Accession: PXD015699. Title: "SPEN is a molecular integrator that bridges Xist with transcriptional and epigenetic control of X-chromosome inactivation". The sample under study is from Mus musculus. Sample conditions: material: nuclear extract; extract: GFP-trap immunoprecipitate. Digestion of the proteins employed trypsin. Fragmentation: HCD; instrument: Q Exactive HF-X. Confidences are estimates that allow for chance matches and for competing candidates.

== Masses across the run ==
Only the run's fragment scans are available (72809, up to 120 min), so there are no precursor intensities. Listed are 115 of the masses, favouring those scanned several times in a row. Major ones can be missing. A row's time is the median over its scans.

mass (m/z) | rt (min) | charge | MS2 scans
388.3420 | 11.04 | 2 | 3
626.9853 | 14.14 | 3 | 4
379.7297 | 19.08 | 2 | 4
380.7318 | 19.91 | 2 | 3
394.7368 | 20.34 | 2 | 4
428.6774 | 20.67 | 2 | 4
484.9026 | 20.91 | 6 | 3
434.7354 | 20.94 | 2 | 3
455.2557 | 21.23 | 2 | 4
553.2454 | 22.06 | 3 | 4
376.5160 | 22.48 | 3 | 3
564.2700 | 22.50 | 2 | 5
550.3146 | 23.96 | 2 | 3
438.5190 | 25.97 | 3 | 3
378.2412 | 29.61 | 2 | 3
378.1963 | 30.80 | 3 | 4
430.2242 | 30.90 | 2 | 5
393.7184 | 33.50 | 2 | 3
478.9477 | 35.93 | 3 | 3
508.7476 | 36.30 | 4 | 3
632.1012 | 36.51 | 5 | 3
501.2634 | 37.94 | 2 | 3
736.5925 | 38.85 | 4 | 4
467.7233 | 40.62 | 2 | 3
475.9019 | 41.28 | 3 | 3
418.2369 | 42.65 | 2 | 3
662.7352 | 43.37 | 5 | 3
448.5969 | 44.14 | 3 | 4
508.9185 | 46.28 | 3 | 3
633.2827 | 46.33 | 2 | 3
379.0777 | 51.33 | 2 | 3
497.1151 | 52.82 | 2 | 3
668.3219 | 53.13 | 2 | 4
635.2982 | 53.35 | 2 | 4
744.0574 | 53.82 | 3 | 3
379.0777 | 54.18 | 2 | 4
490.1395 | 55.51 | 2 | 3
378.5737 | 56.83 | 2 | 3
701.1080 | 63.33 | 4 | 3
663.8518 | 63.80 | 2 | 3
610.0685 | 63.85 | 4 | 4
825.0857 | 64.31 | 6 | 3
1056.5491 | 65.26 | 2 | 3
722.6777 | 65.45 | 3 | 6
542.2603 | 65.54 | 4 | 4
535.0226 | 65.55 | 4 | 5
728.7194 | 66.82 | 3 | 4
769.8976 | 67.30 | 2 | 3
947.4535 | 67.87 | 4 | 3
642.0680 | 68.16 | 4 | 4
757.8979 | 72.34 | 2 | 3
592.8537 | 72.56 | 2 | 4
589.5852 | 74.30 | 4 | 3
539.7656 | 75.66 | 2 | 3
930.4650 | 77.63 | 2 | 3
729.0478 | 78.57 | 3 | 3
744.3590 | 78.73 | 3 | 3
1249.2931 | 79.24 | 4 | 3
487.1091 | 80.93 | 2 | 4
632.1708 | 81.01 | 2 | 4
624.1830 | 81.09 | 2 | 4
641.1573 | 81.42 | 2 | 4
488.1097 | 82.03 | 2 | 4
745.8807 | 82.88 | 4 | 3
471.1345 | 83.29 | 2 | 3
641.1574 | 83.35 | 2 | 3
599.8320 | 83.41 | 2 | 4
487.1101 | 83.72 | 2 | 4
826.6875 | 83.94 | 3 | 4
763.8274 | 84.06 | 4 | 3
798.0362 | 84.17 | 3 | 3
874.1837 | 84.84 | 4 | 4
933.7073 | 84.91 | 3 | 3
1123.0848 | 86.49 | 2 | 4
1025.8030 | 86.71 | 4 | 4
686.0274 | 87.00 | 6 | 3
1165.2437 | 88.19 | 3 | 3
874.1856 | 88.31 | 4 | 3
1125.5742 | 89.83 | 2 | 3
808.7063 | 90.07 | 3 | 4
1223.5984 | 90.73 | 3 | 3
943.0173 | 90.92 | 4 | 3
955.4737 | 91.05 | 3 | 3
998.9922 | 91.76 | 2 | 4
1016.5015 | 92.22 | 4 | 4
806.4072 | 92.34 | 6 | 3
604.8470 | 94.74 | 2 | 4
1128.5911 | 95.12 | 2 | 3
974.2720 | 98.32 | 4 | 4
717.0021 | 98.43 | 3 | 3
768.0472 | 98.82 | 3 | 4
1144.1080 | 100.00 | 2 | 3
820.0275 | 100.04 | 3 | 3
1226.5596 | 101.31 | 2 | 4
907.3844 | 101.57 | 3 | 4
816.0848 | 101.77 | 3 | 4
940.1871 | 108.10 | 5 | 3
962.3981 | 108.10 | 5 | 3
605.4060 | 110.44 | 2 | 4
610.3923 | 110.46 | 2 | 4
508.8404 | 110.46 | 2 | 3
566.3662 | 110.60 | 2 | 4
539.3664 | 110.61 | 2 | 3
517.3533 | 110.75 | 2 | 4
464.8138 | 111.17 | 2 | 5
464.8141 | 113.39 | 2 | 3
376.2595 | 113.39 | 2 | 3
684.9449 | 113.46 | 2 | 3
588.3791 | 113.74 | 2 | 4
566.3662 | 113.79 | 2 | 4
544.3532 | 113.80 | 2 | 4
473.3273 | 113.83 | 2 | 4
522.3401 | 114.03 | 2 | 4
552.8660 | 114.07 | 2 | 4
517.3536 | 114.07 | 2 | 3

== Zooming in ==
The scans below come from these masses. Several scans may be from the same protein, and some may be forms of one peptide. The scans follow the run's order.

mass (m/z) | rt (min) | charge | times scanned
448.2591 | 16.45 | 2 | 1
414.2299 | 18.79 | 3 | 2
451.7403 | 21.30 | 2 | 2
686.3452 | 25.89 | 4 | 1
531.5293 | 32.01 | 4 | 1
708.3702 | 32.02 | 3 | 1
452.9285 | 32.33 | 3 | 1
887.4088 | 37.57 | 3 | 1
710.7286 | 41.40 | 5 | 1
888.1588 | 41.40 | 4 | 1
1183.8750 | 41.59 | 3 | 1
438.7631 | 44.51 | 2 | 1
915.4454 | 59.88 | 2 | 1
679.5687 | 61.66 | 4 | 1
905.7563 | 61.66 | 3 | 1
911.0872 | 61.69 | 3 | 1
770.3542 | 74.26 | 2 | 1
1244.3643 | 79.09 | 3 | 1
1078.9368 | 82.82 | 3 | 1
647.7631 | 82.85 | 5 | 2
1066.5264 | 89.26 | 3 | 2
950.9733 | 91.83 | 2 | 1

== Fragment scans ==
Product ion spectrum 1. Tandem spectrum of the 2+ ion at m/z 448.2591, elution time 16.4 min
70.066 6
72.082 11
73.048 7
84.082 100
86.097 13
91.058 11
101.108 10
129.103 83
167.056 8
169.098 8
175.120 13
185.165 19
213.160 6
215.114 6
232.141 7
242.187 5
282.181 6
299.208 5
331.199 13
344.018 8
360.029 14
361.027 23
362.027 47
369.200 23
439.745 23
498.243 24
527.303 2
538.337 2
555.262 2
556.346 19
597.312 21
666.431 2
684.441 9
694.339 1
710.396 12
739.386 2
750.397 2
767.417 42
Assignment: KGLVEHGR, very strong
Fragment ions:
imm(V)	72.082
imm(K-NH3)	84.082
imm(L/I)	86.097
a1	101.108
b2-NH3	169.098
y1	175.120
y2-NH3	215.114
y2	232.141
b3-NH3	282.181
b3	299.208
y3	369.200
parent-NH3 2+	439.745
y4	498.243
y5	597.312
y6	710.396
y7-NH3	750.397
y7	767.417

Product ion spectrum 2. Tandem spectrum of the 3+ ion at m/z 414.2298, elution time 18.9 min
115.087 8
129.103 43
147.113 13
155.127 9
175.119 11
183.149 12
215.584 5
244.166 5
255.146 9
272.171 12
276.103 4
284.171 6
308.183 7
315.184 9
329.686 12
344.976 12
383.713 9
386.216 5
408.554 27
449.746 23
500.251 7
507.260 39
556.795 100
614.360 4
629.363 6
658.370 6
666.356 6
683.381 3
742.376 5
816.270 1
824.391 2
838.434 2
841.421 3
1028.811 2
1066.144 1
Assignment: KVDRIENNPR, very strong
Fragment ions:
y1	175.119
y2-NH3	255.146
y2	272.171
y3	386.216
parent-NH3 3+	408.554
y7 2+	449.746
y4	500.251
y8 2+	507.260
y9 2+	556.795
y6	742.376
b7-NH3	838.434

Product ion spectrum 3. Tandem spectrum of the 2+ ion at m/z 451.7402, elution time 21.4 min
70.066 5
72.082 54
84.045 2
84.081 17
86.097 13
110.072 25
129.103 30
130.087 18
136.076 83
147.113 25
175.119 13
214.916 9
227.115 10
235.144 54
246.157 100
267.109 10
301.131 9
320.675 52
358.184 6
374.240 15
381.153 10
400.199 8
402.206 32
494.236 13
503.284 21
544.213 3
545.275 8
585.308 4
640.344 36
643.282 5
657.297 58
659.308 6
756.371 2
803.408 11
Assignment: VYHENIK, very strong
Fragment ions:
imm(V)	72.082
imm(E-H2O)	84.045
imm(K-NH3)	84.081
imm(L/I)	86.097
imm(H)	110.072
y1-H2O	129.103
y1-NH3	130.087
imm(Y)	136.076
y1	147.113
a2	235.144
internal HE	267.109
internal YH	301.131
y5 2+	320.675
y3	374.240
internal HEN	381.153
b3	400.199
y6 2+	402.206
internal HENI	494.236
y4	503.284
internal YHEN	544.213
y5	640.344
b5	643.282
b6	756.371
y6	803.408

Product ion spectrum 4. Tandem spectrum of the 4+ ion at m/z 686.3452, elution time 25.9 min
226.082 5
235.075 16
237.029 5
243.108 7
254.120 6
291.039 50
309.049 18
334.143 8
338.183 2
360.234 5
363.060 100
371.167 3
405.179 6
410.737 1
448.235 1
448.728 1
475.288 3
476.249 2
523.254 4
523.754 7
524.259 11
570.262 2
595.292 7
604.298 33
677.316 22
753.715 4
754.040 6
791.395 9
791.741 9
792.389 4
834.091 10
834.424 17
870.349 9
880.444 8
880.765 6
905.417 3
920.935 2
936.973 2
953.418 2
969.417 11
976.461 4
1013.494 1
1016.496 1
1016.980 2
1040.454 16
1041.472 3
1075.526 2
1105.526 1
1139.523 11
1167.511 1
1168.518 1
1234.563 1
Assignment: NQQIARPSQEEKVEEKEEDKAEK, strong
Fragment ions:
b2-NH3	226.082
b2	243.108
b3	371.167
b8 2+	448.235
y4	475.288
y19 3+	753.715
y20 3+	791.395
y21 3+	834.091
y21 3+ isotope	834.424
y17 2+	1016.496
y9	1105.526
y10	1234.563
Likely also present: SM[Oxidation]VAVM[Oxidation]DSDTTGK [z=2] - b2 235.075, b3 334.143, b4 405.179, y8 870.349, y9 969.417, y10 1040.454, y11 1139.523

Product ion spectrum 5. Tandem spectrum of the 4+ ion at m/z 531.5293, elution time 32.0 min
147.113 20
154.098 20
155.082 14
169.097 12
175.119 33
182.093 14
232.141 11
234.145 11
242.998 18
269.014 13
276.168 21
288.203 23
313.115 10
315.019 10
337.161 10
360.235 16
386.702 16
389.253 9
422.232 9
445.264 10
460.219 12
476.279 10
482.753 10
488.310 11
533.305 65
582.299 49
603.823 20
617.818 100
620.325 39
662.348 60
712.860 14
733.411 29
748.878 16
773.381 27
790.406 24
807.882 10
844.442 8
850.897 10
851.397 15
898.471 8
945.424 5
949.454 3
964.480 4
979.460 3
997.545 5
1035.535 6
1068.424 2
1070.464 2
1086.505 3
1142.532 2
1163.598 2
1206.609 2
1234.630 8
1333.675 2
Assignment: AQHEGVVRGTAGAVQEGSITR, very strong
Fragment ions:
y1	175.119
b2-H2O	182.093
y2	276.168
b3	337.161
y7-H2O 2+	386.702
y3	389.253
y4	476.279
y5	533.305
b12 2+	582.299
b13 2+	617.818
y6	662.348
y7-NH3	773.381
y7	790.406
b10	1035.535
b12	1163.598
b13	1234.630

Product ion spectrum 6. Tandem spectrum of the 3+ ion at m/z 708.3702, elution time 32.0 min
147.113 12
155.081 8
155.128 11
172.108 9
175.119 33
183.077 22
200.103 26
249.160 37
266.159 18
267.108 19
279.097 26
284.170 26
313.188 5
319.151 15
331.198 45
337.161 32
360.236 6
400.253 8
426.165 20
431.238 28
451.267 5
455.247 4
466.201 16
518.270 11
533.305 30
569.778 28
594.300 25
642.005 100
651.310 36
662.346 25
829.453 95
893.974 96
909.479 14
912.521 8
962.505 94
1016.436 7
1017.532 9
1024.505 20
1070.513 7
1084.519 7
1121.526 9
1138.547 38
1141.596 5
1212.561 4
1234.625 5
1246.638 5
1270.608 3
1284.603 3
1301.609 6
Same neutral mass as scan 5, at another charge and at about the same time. The peaks in common include that scan's b3, b13, y1, y5 and y6.
Assignment: AQHEGVVRGTAGAVQEGSITR, very strong
Fragment ions:
a2	172.108
y1	175.119
b2-NH3	183.077
b2	200.103
internal HE	267.108
b3-H2O	319.151
b3	337.161
b4	466.201
b10 2+	518.270
y5	533.305
y19 3+	642.005
y6	662.346
y17 2+	829.453
y18 2+	893.974
y19 2+	962.505
y10	1017.532
b13	1234.625
y13	1246.638

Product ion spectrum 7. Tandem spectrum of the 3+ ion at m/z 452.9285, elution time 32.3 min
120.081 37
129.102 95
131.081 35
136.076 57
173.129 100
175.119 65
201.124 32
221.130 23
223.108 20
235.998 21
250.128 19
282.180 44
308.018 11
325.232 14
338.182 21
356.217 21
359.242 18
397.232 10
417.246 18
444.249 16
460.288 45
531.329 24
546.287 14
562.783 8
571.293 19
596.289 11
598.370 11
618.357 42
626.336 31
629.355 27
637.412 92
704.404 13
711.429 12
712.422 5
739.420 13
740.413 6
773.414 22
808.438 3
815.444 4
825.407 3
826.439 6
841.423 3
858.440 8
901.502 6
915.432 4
Assignment: VGQRGAGLSATIAR, very strong
Fragment ions:
a2	129.102
y1	175.119
b4 2+	221.130
y3	359.242
y4	460.288
y5	531.329
y6	618.357
b7	626.336
y13 2+	629.355
a8	711.429
b8	739.420
b9-H2O	808.438

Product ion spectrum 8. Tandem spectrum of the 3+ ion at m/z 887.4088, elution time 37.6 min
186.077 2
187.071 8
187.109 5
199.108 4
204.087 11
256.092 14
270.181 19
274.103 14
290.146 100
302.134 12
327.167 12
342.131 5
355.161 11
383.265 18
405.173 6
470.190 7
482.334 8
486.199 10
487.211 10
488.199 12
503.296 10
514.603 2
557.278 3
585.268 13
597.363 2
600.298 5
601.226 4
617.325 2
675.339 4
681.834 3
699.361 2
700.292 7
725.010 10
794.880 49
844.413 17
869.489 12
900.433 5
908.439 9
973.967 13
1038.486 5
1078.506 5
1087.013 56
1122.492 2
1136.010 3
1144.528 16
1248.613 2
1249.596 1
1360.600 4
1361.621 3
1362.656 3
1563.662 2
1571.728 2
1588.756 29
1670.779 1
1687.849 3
Assignment: ADSVDPEMQVPENTASKGEGDAKER, very strong
Fragment ions:
b2	187.071
internal SV	187.109
b3-H2O	256.092
b3	274.103
internal DSV	302.134
internal DPE	342.131
b4-H2O	355.161
b5-H2O	470.190
internal PEMQ	486.199
b5	488.199
y4	503.296
internal PEMQV	585.268
y6	675.339
y13 2+	681.834
y15 2+	794.880
y16 2+	844.413
y17 2+	908.439
y18 2+	973.967
y19 2+	1038.486
y20-NH3 2+	1078.506
y20 2+	1087.013
y21-NH3 2+	1136.010
y21 2+	1144.528
y12	1248.613
y13	1362.656
y15-NH3	1571.728
y15	1588.756
y16-NH3	1670.779
y16	1687.849

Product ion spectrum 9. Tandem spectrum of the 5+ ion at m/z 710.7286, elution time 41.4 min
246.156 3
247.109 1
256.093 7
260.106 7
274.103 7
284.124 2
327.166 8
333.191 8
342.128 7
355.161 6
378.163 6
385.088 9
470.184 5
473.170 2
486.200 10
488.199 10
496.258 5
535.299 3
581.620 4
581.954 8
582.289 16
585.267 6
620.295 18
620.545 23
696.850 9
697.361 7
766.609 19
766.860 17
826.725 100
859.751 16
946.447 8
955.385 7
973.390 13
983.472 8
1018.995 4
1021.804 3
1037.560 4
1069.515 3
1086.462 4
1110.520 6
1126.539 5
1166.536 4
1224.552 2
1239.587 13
Relative to scan 8, the neutral mass is about 889.40 Da heavier. Recurring here: scan 8's b3 and b5. Shifted by that mass, divided by the ion's charge: that scan's y13 2+ to 1126.539 (y21 2+ here), y15 2+ to 1239.587 (y23 2+ here).
Assignment: ADSVDPEMQVPENTASKGEGDAKERDLESTSEK, strong
Fragment ions:
b3-H2O	256.093
internal MQ	260.106
b3	274.103
internal DPE	342.128
b4-H2O	355.161
b5-H2O	470.184
internal DPEM	473.170
internal PEMQ	486.200
b5	488.199
internal PEMQV	585.267
y12 2+	696.850
y23 3+	826.725
y24 3+	859.751
b9-H2O	955.385
b9	973.390
y18 2+	983.472
y19 2+	1018.995
y20 2+	1069.515
y21 2+	1126.539
y23 2+	1239.587

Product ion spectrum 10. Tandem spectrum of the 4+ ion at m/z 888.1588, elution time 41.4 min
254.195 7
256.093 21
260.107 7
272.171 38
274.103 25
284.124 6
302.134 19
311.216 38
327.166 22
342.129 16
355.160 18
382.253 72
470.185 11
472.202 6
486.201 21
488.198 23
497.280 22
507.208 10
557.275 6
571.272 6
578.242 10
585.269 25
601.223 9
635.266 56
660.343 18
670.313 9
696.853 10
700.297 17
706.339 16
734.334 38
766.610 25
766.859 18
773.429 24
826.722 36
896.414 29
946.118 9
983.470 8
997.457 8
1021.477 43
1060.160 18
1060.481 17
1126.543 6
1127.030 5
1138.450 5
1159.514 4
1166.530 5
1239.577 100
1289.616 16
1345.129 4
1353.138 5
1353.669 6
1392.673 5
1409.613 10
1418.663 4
The same neutral mass as scan 9, in a different charge state and at about the same time. Recurring here: that scan's b3, b5, y12 2+, y18 2+, y21 2+, y23 2+ and y23 3+.
Assignment: ADSVDPEMQVPENTASKGEGDAKERDLESTSEK, strong
Fragment ions:
b3-H2O	256.093
b3	274.103
internal DSV-H2O	284.124
internal DSV	302.134
internal DPE	342.129
b4-H2O	355.160
b5-H2O	470.185
internal PEMQ	486.201
b5	488.198
internal PEMQV	585.269
y12 2+	696.853
y23 3+	826.722
y26 3+	946.118
y18 2+	983.470
y28 3+	1021.477
y21 2+	1126.543
y23 2+	1239.577
y25 2+	1353.138
y26 2+	1418.663

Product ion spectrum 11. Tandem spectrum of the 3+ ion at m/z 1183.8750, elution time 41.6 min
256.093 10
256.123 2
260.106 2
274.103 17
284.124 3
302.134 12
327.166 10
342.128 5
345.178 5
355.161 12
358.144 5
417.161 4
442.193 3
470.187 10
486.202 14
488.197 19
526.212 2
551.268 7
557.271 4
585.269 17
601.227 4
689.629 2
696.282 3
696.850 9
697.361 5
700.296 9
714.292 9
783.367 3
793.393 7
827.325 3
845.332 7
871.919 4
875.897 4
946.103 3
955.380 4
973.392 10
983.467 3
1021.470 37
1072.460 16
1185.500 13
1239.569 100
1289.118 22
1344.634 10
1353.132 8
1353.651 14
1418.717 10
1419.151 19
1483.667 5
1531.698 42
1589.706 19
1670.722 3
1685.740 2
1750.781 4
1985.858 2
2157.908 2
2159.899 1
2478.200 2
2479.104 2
The same neutral mass as scan 10, at another charge and at about the same time. The peaks in common include that scan's b3, b5, y12 2+, y18 2+, y23 2+ and y25 2+.
Assignment: ADSVDPEMQVPENTASKGEGDAKERDLESTSEK, strong
Fragment ions:
b3-H2O	256.093
internal MQ	260.106
b3	274.103
internal DSV-H2O	284.124
internal DSV	302.134
internal DPE	342.128
y3-H2O	345.178
b4-H2O	355.161
internal PEM	358.144
internal DSVD	417.161
internal PENT	442.193
b5-H2O	470.187
internal PEMQ	486.202
b5	488.197
y5	551.268
internal PEMQV	585.269
b7-H2O	696.282
y12 2+	696.850
b7	714.292
y7	793.393
b8-H2O	827.325
b8	845.332
y16 2+	875.897
b9-H2O	955.380
b9	973.392
y18 2+	983.467
b10	1072.460
y23 2+	1239.569
y24 2+	1289.118
y25-NH3 2+	1344.634
y25 2+	1353.132
y28 2+	1531.698
y16	1750.781
b19	1985.858
b21	2157.908

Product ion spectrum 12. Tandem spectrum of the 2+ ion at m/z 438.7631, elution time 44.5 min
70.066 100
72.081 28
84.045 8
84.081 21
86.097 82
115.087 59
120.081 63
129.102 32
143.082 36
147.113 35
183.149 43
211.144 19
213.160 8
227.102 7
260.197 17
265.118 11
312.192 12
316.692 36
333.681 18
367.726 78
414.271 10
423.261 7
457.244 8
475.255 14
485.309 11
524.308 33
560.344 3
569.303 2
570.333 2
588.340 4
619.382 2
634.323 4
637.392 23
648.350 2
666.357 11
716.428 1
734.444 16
Assignment: AAPLTYIK, very strong
Fragment ions:
imm(P)	70.066
imm(K-NH3)	84.081
imm(L/I)	86.097
a2	115.087
y1-H2O	129.102
b2	143.082
y1	147.113
internal PL-CO	183.149
internal PL	211.144
y2	260.197
internal TY	265.118
internal PLT	312.192
y6 2+	367.726
y3	423.261
internal PLTY	475.255
y4	524.308
internal PLTYI	588.340
y5-H2O	619.382
y5	637.392
y6-H2O	716.428
y6	734.444

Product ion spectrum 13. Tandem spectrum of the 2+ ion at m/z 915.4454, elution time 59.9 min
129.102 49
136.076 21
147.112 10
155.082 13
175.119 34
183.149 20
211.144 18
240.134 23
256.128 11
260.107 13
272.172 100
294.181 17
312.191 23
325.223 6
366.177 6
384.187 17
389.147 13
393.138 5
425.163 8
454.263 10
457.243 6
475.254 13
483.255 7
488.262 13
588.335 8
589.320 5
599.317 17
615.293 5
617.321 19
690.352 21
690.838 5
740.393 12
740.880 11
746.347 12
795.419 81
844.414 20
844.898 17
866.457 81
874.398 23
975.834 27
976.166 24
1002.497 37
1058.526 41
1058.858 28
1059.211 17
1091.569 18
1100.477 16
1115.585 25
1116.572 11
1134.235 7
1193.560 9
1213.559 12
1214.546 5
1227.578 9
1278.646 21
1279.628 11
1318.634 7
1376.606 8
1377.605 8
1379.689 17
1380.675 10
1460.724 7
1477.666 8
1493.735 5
Compared with scan 12, the neutral mass is about 953.36 Da heavier. Moved by the same mass, divided by the ion's charge: that scan's y1 to 1100.477 (y8 here), y2 to 1213.559 (y9 here), y3 to 1376.606 (y10 here), y4 to 1477.666 (y11 here), y6 2+ to 844.414 (y13 2+ here).
Assignment: AAPLTYIKQEEFS[Phospho]PR, very strong
Fragment ions:
imm(Y)	136.076
y1	175.119
internal PL-CO	183.149
internal PL	211.144
b3	240.134
y2	272.172
internal PLT-H2O	294.181
internal PLT	312.191
b5	454.263
internal PLTY	475.254
y4-H3PO4	488.262
internal PLTYI	588.335
b6-H2O	599.317
b6	617.321
y11-H3PO4 2+	690.352
y6-H3PO4	746.347
y13-H3PO4 2+	795.419
y13 2+	844.414
parent-H3PO4 2+	866.457
y7-H3PO4	874.398
y8-H3PO4	1002.497
y8	1100.477
y9-H3PO4	1115.585
y9	1213.559
y10-H3PO4	1278.646
y10	1376.606
y10 isotope	1377.605
y11-H3PO4	1379.689
b13-H3PO4	1460.724
y11	1477.666

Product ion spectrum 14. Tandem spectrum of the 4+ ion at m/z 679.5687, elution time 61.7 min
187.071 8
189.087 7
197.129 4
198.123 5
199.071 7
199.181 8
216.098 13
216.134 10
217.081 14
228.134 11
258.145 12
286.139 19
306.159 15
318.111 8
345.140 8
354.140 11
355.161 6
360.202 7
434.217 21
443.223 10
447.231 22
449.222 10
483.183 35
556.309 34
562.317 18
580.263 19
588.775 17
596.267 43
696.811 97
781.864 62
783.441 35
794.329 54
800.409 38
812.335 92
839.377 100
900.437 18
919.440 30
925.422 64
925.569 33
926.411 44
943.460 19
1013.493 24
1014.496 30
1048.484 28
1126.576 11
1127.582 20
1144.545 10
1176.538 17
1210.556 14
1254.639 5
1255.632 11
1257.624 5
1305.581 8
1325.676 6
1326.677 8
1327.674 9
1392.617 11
Assignment: SEHEISEIIDGLSEQENNEKQMR, very strong
Fragment ions:
a2	189.087
b2-H2O	199.071
b2	217.081
internal IDG	286.139
y2	306.159
internal SEQ	345.140
b3	354.140
y3	434.217
b4	483.183
y4	562.317
y9-NH3 2+	580.263
y9 2+	588.775
b5	596.267
y11 2+	696.811
y13 2+	781.864
b7-H2O	794.329
b7	812.335
y14 2+	839.377
y7	919.440
b8	925.422
y16-H2O 2+	943.460
y8	1048.484
y9	1176.538
b11	1210.556
y10	1305.581
y11	1392.617
Likely also present: KENALVQMADASQAQLAMNHLSGQR [z=4] - b2 258.145, y3 360.202, b4 443.223, y4 447.231, b5 556.309, y9 1013.493, y10 1126.576, y11 1254.639, y12 1325.676

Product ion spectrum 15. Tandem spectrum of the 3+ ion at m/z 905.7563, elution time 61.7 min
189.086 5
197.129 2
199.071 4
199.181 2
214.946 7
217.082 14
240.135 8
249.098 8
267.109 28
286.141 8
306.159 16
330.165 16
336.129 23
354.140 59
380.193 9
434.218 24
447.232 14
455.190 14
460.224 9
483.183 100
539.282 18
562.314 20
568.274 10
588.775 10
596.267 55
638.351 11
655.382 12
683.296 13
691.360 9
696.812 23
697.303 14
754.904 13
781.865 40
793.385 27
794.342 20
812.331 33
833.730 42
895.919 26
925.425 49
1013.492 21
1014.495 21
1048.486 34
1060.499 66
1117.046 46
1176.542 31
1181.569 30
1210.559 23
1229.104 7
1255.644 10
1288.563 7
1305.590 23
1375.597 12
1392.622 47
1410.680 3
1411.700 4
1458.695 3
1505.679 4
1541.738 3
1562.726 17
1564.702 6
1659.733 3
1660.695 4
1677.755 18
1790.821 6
Same neutral mass as scan 14, in a different charge state and at about the same time. Recurring here: scan 14's y4, y8, y9, y9 2+, y10, y11, y11 2+ and y13 2+.
Assignment: SEHEISEIIDGLSEQENNEKQMR, very strong
Fragment ions:
a2	189.086
b2-H2O	199.071
b2	217.082
internal EH-H2O	249.098
internal EH	267.109
internal IDG	286.141
y2	306.159
internal EIS	330.165
b3-H2O	336.129
b3	354.140
internal HEI	380.193
y3	434.218
a4	455.190
y7 2+	460.224
b4	483.183
y4	562.314
b10-H2O 2+	568.274
y9 2+	588.775
b5	596.267
b6	683.296
y5	691.360
y11 2+	696.812
y13 2+	781.865
y21 3+	833.730
y15 2+	895.919
b8	925.425
y8	1048.486
y18 2+	1060.499
y19 2+	1117.046
y9	1176.542
y20 2+	1181.569
b11	1210.559
y10-NH3	1288.563
y10	1305.590
y11-NH3	1375.597
y11	1392.622
b13	1410.680
y13	1562.726
y14-H2O	1659.733
y14	1677.755
y15	1790.821

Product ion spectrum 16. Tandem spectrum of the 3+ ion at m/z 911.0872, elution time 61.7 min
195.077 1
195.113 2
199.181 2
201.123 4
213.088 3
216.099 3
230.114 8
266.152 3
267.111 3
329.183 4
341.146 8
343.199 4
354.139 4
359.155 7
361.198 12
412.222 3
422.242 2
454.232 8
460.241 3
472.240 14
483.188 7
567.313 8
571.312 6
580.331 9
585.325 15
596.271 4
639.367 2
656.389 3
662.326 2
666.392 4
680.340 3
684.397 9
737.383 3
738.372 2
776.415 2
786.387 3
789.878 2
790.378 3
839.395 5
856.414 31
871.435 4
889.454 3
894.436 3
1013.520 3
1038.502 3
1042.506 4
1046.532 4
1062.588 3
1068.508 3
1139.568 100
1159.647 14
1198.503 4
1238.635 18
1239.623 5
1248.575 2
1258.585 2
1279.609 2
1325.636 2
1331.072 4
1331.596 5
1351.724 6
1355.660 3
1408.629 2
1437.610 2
Compared with scan 15, this peptide measures about 15.99 Da heavier. Recurring here: that scan's b3, b4 and b5. Moved by the same mass, divided by the ion's charge: scan 15's y11 to 1408.629, y13 2+ to 789.878, y18 2+ to 1068.508.
Assignment: SEHEISEIIDGLSEQENNEKQM[Oxidation]R, strong
Fragment ions:
b3	354.139
b4	483.188
b5	596.271
b12 2+	662.326
y13 2+	789.878
y13 2+ isotope	790.378
b9	1038.502
y18 2+	1068.508
y11	1408.629

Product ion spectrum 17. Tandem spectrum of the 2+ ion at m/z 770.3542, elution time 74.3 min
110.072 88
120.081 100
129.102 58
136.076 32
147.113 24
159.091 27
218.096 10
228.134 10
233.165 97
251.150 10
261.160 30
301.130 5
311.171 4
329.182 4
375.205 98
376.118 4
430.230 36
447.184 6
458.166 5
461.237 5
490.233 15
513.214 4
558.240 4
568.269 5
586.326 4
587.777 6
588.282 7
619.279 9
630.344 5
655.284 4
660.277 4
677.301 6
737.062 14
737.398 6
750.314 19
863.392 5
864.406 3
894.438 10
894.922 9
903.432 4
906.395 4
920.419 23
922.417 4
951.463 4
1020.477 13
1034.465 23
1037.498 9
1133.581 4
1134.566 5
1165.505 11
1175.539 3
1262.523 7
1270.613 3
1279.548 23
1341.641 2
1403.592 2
Assignment: FINMNGLMEDPMK, very strong
Fragment ions:
imm(F)	120.081
y1-H2O	129.102
y1	147.113
internal IN	228.134
a2	233.165
b2	261.160
b3	375.205
internal MED	376.118
y4	490.233
y5	619.279
b6-NH3	660.277
b6	677.301
y6	750.314
y7	863.392
b8-H2O	903.432
y8	920.419
y9	1034.465
b10	1165.505
y11-NH3	1262.523
y11	1279.548

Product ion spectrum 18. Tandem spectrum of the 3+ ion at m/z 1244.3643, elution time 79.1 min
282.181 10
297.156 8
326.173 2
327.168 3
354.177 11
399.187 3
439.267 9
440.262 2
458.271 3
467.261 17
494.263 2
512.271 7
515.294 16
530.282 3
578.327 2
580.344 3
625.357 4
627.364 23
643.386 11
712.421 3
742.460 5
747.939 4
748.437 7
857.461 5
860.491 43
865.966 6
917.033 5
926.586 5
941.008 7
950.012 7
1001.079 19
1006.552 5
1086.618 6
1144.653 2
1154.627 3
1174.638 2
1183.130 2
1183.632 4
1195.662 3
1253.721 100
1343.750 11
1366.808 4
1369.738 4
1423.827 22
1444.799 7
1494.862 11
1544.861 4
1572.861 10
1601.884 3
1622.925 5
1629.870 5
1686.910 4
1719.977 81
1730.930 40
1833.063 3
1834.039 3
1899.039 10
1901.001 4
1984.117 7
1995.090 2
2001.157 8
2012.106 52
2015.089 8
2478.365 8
Assignment: ISVETISSLRGSITQGTPALPQAGIPTEALVKGPVSR, very strong
Fragment ions:
b3-H2O	282.181
internal PQA	297.156
internal GTPA	327.168
internal PQAG	354.177
internal PTEA	399.187
y4-H2O	440.262
y4	458.271
internal PQAGI	467.261
b5-H2O	512.271
y5	515.294
b5	530.282
internal PALPQA	578.327
b6-H2O	625.357
y12 2+	627.364
y6	643.386
y14 2+	712.421
y7	742.460
y15 2+	747.939
b17-NH3 2+	857.461
y17 2+	860.491
b17 2+	865.966
y18 2+	917.033
y9	926.586
b19-H2O 2+	941.008
b19 2+	950.012
y20 2+	1001.079
b20 2+	1006.552
b10	1086.618
b23 2+	1154.627
b24-NH3 2+	1174.638
b24 2+	1183.130
b24 2+ isotope	1183.632
y12	1253.721
b13	1343.750
y13	1366.808
y14	1423.827
b14	1444.799
y15	1494.862
b31 2+	1544.861
b15	1572.861
a16	1601.884
y16	1622.925
b16	1629.870
y17	1719.977
b17	1730.930
y18	1833.063
b19	1899.039
y20-NH3	1984.117
b20-NH3	1995.090
y20	2001.157
b20	2012.106
b25	2478.365

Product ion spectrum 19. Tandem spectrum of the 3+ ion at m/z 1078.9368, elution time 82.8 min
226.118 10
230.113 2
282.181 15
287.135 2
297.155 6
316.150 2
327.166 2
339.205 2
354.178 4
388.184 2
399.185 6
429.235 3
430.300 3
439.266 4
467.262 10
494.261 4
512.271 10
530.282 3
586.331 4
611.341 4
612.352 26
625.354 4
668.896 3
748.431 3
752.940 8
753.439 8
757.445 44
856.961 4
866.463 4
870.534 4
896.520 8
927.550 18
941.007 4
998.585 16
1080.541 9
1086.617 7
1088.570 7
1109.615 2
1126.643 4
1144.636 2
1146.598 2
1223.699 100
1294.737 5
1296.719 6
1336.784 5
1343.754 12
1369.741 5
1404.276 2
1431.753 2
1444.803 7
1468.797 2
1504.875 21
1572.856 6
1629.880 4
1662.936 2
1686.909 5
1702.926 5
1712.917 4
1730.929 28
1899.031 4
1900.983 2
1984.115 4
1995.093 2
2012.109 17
Against scan 18, this peptide measures about 496.28 Da lighter. Shared peaks include scan 18's b10, b13, b14, b15, b16, b17, b19 and b20. Shifted by that mass: scan 18's y9 to 430.300 (y4 here), y12 to 757.445 (y7 here), y13 to 870.534 (y8 here), y14 to 927.550 (y9 here), y15 to 998.585 (y10 here).
Assignment: ISVETISSLRGSITQGTPALPQAGIPTEALVK, very strong
Fragment ions:
internal PQ	226.118
internal TQ	230.113
b3-H2O	282.181
internal TQG	287.135
internal PQA	297.155
internal SVE	316.150
internal GTPA	327.166
internal LPQ	339.205
internal PQAG	354.178
internal TQGT	388.184
internal PTEA	399.185
b4	429.235
y4	430.300
internal PQAGI	467.262
b5-H2O	512.271
b5	530.282
internal PTEALV	611.341
y12 2+	612.352
b6-H2O	625.354
y13 2+	668.896
y15 2+	752.940
y15 2+ isotope	753.439
y7	757.445
b17-H2O 2+	856.961
y8	870.534
y9	927.550
b19-H2O 2+	941.007
y10	998.585
b10	1086.617
y11-NH3	1109.615
y11	1126.643
y23-NH3 2+	1144.636
y12	1223.699
y26 2+	1296.719
y13	1336.784
b13	1343.754
b14	1444.803
y15	1504.875
b15	1572.856
b16	1629.880
y17	1662.936
a17	1702.926
b17-H2O	1712.917
b17	1730.929
b19	1899.031
a20	1984.115
b20-NH3	1995.093
b20	2012.109

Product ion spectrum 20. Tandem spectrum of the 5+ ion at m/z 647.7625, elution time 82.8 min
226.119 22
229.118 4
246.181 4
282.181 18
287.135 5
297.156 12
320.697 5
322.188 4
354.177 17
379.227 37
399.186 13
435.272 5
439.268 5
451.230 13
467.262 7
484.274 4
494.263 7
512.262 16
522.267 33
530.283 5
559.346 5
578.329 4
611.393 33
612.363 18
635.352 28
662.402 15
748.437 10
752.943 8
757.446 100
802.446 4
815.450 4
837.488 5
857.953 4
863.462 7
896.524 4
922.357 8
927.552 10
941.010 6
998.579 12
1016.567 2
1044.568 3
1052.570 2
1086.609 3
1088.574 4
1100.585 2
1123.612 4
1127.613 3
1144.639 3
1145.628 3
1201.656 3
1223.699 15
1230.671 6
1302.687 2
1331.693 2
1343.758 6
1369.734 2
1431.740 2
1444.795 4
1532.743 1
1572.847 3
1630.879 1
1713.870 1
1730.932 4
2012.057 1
Same neutral mass as scan 19, at another charge and at about the same time. The peaks in common include scan 19's b13, b14, b15, b17, y7, y9, y12 and y15 2+.
Assignment: ISVETISSLRGSITQGTPALPQAGIPTEALVK, strong
Fragment ions:
internal PQ	226.119
internal VE	229.118
y2	246.181
b3-H2O	282.181
internal TQG	287.135
internal PQA	297.156
y6-NH3 2+	322.188
internal PQAG	354.177
y7 2+	379.227
internal PTEA	399.186
internal PQAGI	467.262
b5	530.283
y5	559.346
internal PALPQA	578.329
y15 2+	752.943
y7	757.446
b16 2+	815.450
y9	927.552
b19-H2O 2+	941.010
b10	1086.609
y23-NH3 2+	1144.639
b23-H2O 2+	1145.628
y12	1223.699
b12	1230.671
b13	1343.758
b14	1444.795
b15	1572.847
b17	1730.932

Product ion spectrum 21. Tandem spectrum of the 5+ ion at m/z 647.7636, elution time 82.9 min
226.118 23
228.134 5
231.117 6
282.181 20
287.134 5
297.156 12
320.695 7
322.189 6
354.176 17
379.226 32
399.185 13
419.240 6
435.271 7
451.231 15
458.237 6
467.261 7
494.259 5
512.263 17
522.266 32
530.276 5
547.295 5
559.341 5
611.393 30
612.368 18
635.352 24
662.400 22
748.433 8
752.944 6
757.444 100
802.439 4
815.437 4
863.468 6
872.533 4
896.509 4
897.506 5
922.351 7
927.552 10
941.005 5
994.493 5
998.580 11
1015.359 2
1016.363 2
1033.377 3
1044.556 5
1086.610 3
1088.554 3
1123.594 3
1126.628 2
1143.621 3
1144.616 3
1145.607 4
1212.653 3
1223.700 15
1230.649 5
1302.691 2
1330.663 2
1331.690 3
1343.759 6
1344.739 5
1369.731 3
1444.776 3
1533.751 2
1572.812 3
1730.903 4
Same precursor as scan 20 and at about the same time. Shared peaks include that scan's b16 2+, b17, y5, y7, y7 2+, y9, y12 and y15 2+.
Assignment: ISVETISSLRGSITQGTPALPQAGIPTEALVK, strong
Fragment ions:
internal PQ	226.118
b3-H2O	282.181
internal TQG	287.134
internal PQA	297.156
y6-NH3 2+	322.189
internal PQAG	354.176
y7 2+	379.226
internal PTEA	399.185
internal PQAGI	467.261
b5-H2O	512.263
b5	530.276
y5	559.341
y15 2+	752.944
y7	757.444
b16 2+	815.437
y9	927.552
b19-H2O 2+	941.005
y10	998.580
b10	1086.610
y11	1126.628
b11	1143.621
y23-NH3 2+	1144.616
b23-H2O 2+	1145.607
b12-H2O	1212.653
y12	1223.700
b12	1230.649
b13	1343.759
y27-NH3 2+	1344.739
b14	1444.776
b17	1730.903

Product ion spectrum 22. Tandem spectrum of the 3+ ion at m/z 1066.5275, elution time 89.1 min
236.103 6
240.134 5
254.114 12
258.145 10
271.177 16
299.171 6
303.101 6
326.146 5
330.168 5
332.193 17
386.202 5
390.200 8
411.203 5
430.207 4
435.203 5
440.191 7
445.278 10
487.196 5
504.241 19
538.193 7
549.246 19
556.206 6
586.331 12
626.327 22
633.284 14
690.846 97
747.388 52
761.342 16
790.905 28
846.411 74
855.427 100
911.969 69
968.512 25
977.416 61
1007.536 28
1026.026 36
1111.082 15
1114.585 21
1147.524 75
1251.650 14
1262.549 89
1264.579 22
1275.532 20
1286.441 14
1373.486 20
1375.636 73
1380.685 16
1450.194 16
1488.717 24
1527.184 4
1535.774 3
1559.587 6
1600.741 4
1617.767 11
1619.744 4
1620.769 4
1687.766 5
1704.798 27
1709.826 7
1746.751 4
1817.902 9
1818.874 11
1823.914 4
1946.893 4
Assignment: GAGLSATIARSEHEISEIIDGLSEQENNEK, very strong
Fragment ions:
y2-H2O	258.145
a4	271.177
b4	299.171
internal EIS	330.168
b5	386.202
y3	390.200
y4	504.241
b13 2+	626.327
y5	633.284
b14 2+	690.846
b15 2+	747.388
y6	761.342
b16 2+	790.905
b17-H2O 2+	846.411
b17 2+	855.427
b18 2+	911.969
b19 2+	968.512
y8	977.416
b20 2+	1026.026
b22 2+	1111.082
b12	1114.585
y10	1147.524
b13	1251.650
y11	1262.549
y12	1375.636
b14	1380.685
y26 2+	1450.194
y13	1488.717
y14-NH3	1600.741
y14	1617.767
y15-NH3	1687.766
y15	1704.798
b17	1709.826

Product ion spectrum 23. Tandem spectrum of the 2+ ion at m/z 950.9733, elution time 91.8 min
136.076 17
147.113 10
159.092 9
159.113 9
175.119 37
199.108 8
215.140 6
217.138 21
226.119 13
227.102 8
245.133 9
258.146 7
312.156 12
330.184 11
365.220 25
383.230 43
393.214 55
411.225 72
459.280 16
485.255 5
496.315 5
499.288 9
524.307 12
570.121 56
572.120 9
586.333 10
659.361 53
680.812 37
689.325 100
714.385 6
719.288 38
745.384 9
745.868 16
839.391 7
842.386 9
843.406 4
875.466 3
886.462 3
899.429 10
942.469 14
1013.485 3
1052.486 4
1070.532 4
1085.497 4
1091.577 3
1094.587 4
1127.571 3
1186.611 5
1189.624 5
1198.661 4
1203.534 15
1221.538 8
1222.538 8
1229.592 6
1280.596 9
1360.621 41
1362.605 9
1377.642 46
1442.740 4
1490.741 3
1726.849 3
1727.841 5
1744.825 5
Assignment: [Gln->pyro-Glu]-QLSVIPPMMFDAEQRR, very strong
Fragment ions:
y1	175.119
b3	312.156
a4	383.230
b4-H2O	393.214
b4	411.225
y3	459.280
a5	496.315
b5	524.307
y5	659.361
y11-NH3 2+	680.812
y11 2+	689.325
internal PPMMFD	719.288
y12 2+	745.868
y15-H2O 2+	886.462
parent-NH3 2+	942.469
y8	1052.486
b10	1127.571
y10	1280.596
y11-NH3	1360.621
y11	1377.642
y12	1490.741
b15	1726.849
b15 isotope	1727.841

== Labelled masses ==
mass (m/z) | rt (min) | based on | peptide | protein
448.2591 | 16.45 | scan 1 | KGLVEHGR | Ncor1
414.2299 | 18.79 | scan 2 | KVDRIENNPR | Ncor1
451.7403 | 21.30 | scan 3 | VYHENIK | Ncor1
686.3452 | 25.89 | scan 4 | NQQIARPSQEEKVEEKEEDKAEK | Ncor1
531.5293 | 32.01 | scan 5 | AQHEGVVRGTAGAVQEGSITR | Ncor1
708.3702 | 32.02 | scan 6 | AQHEGVVRGTAGAVQEGSITR | Ncor1
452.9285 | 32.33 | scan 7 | VGQRGAGLSATIAR | Ncor1
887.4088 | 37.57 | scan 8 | ADSVDPEMQVPENTASKGEGDAKER | Ncor1
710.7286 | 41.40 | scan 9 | ADSVDPEMQVPENTASKGEGDAKERDLESTSEK | Ncor1
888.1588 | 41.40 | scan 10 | ADSVDPEMQVPENTASKGEGDAKERDLESTSEK | Ncor1
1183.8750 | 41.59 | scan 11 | ADSVDPEMQVPENTASKGEGDAKERDLESTSEK | Ncor1
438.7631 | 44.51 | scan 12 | AAPLTYIK | Ncor1
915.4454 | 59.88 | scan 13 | AAPLTYIKQEEFS[Phospho]PR | Ncor1
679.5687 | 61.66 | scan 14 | SEHEISEIIDGLSEQENNEKQMR | Ncor1
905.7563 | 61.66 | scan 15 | SEHEISEIIDGLSEQENNEKQMR | Ncor1
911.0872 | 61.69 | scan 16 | SEHEISEIIDGLSEQENNEKQM[Oxidation]R | Ncor1
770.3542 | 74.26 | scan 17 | FINMNGLMEDPMK | Ncor1
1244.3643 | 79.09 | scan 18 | ISVETISSLRGSITQGTPALPQAGIPTEALVKGPVSR | Ncor1
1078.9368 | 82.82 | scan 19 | ISVETISSLRGSITQGTPALPQAGIPTEALVK | Ncor1
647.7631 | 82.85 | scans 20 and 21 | ISVETISSLRGSITQGTPALPQAGIPTEALVK | Ncor1
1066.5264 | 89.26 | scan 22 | GAGLSATIARSEHEISEIIDGLSEQENNEK | Ncor1
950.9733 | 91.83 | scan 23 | [Gln->pyro-Glu]-QLSVIPPMMFDAEQRR | Ncor1

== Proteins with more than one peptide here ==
- Scans 1, 2, 3, 4, 5, 6, 7, 8, 9, 10, 11, 12, 13, 14, 15, 16, 17, 18, 19, 20, 21, 22 and 23: 16 peptides of Nuclear receptor corepressor 1 (Ncor1, Q60974). These scans cover residues 274-280, 321-330, 362-414, 417-429, 502-524, 637-644, 834-866, 1110-1124, 1137-1157 and 1164-1200 of its 2453 residues.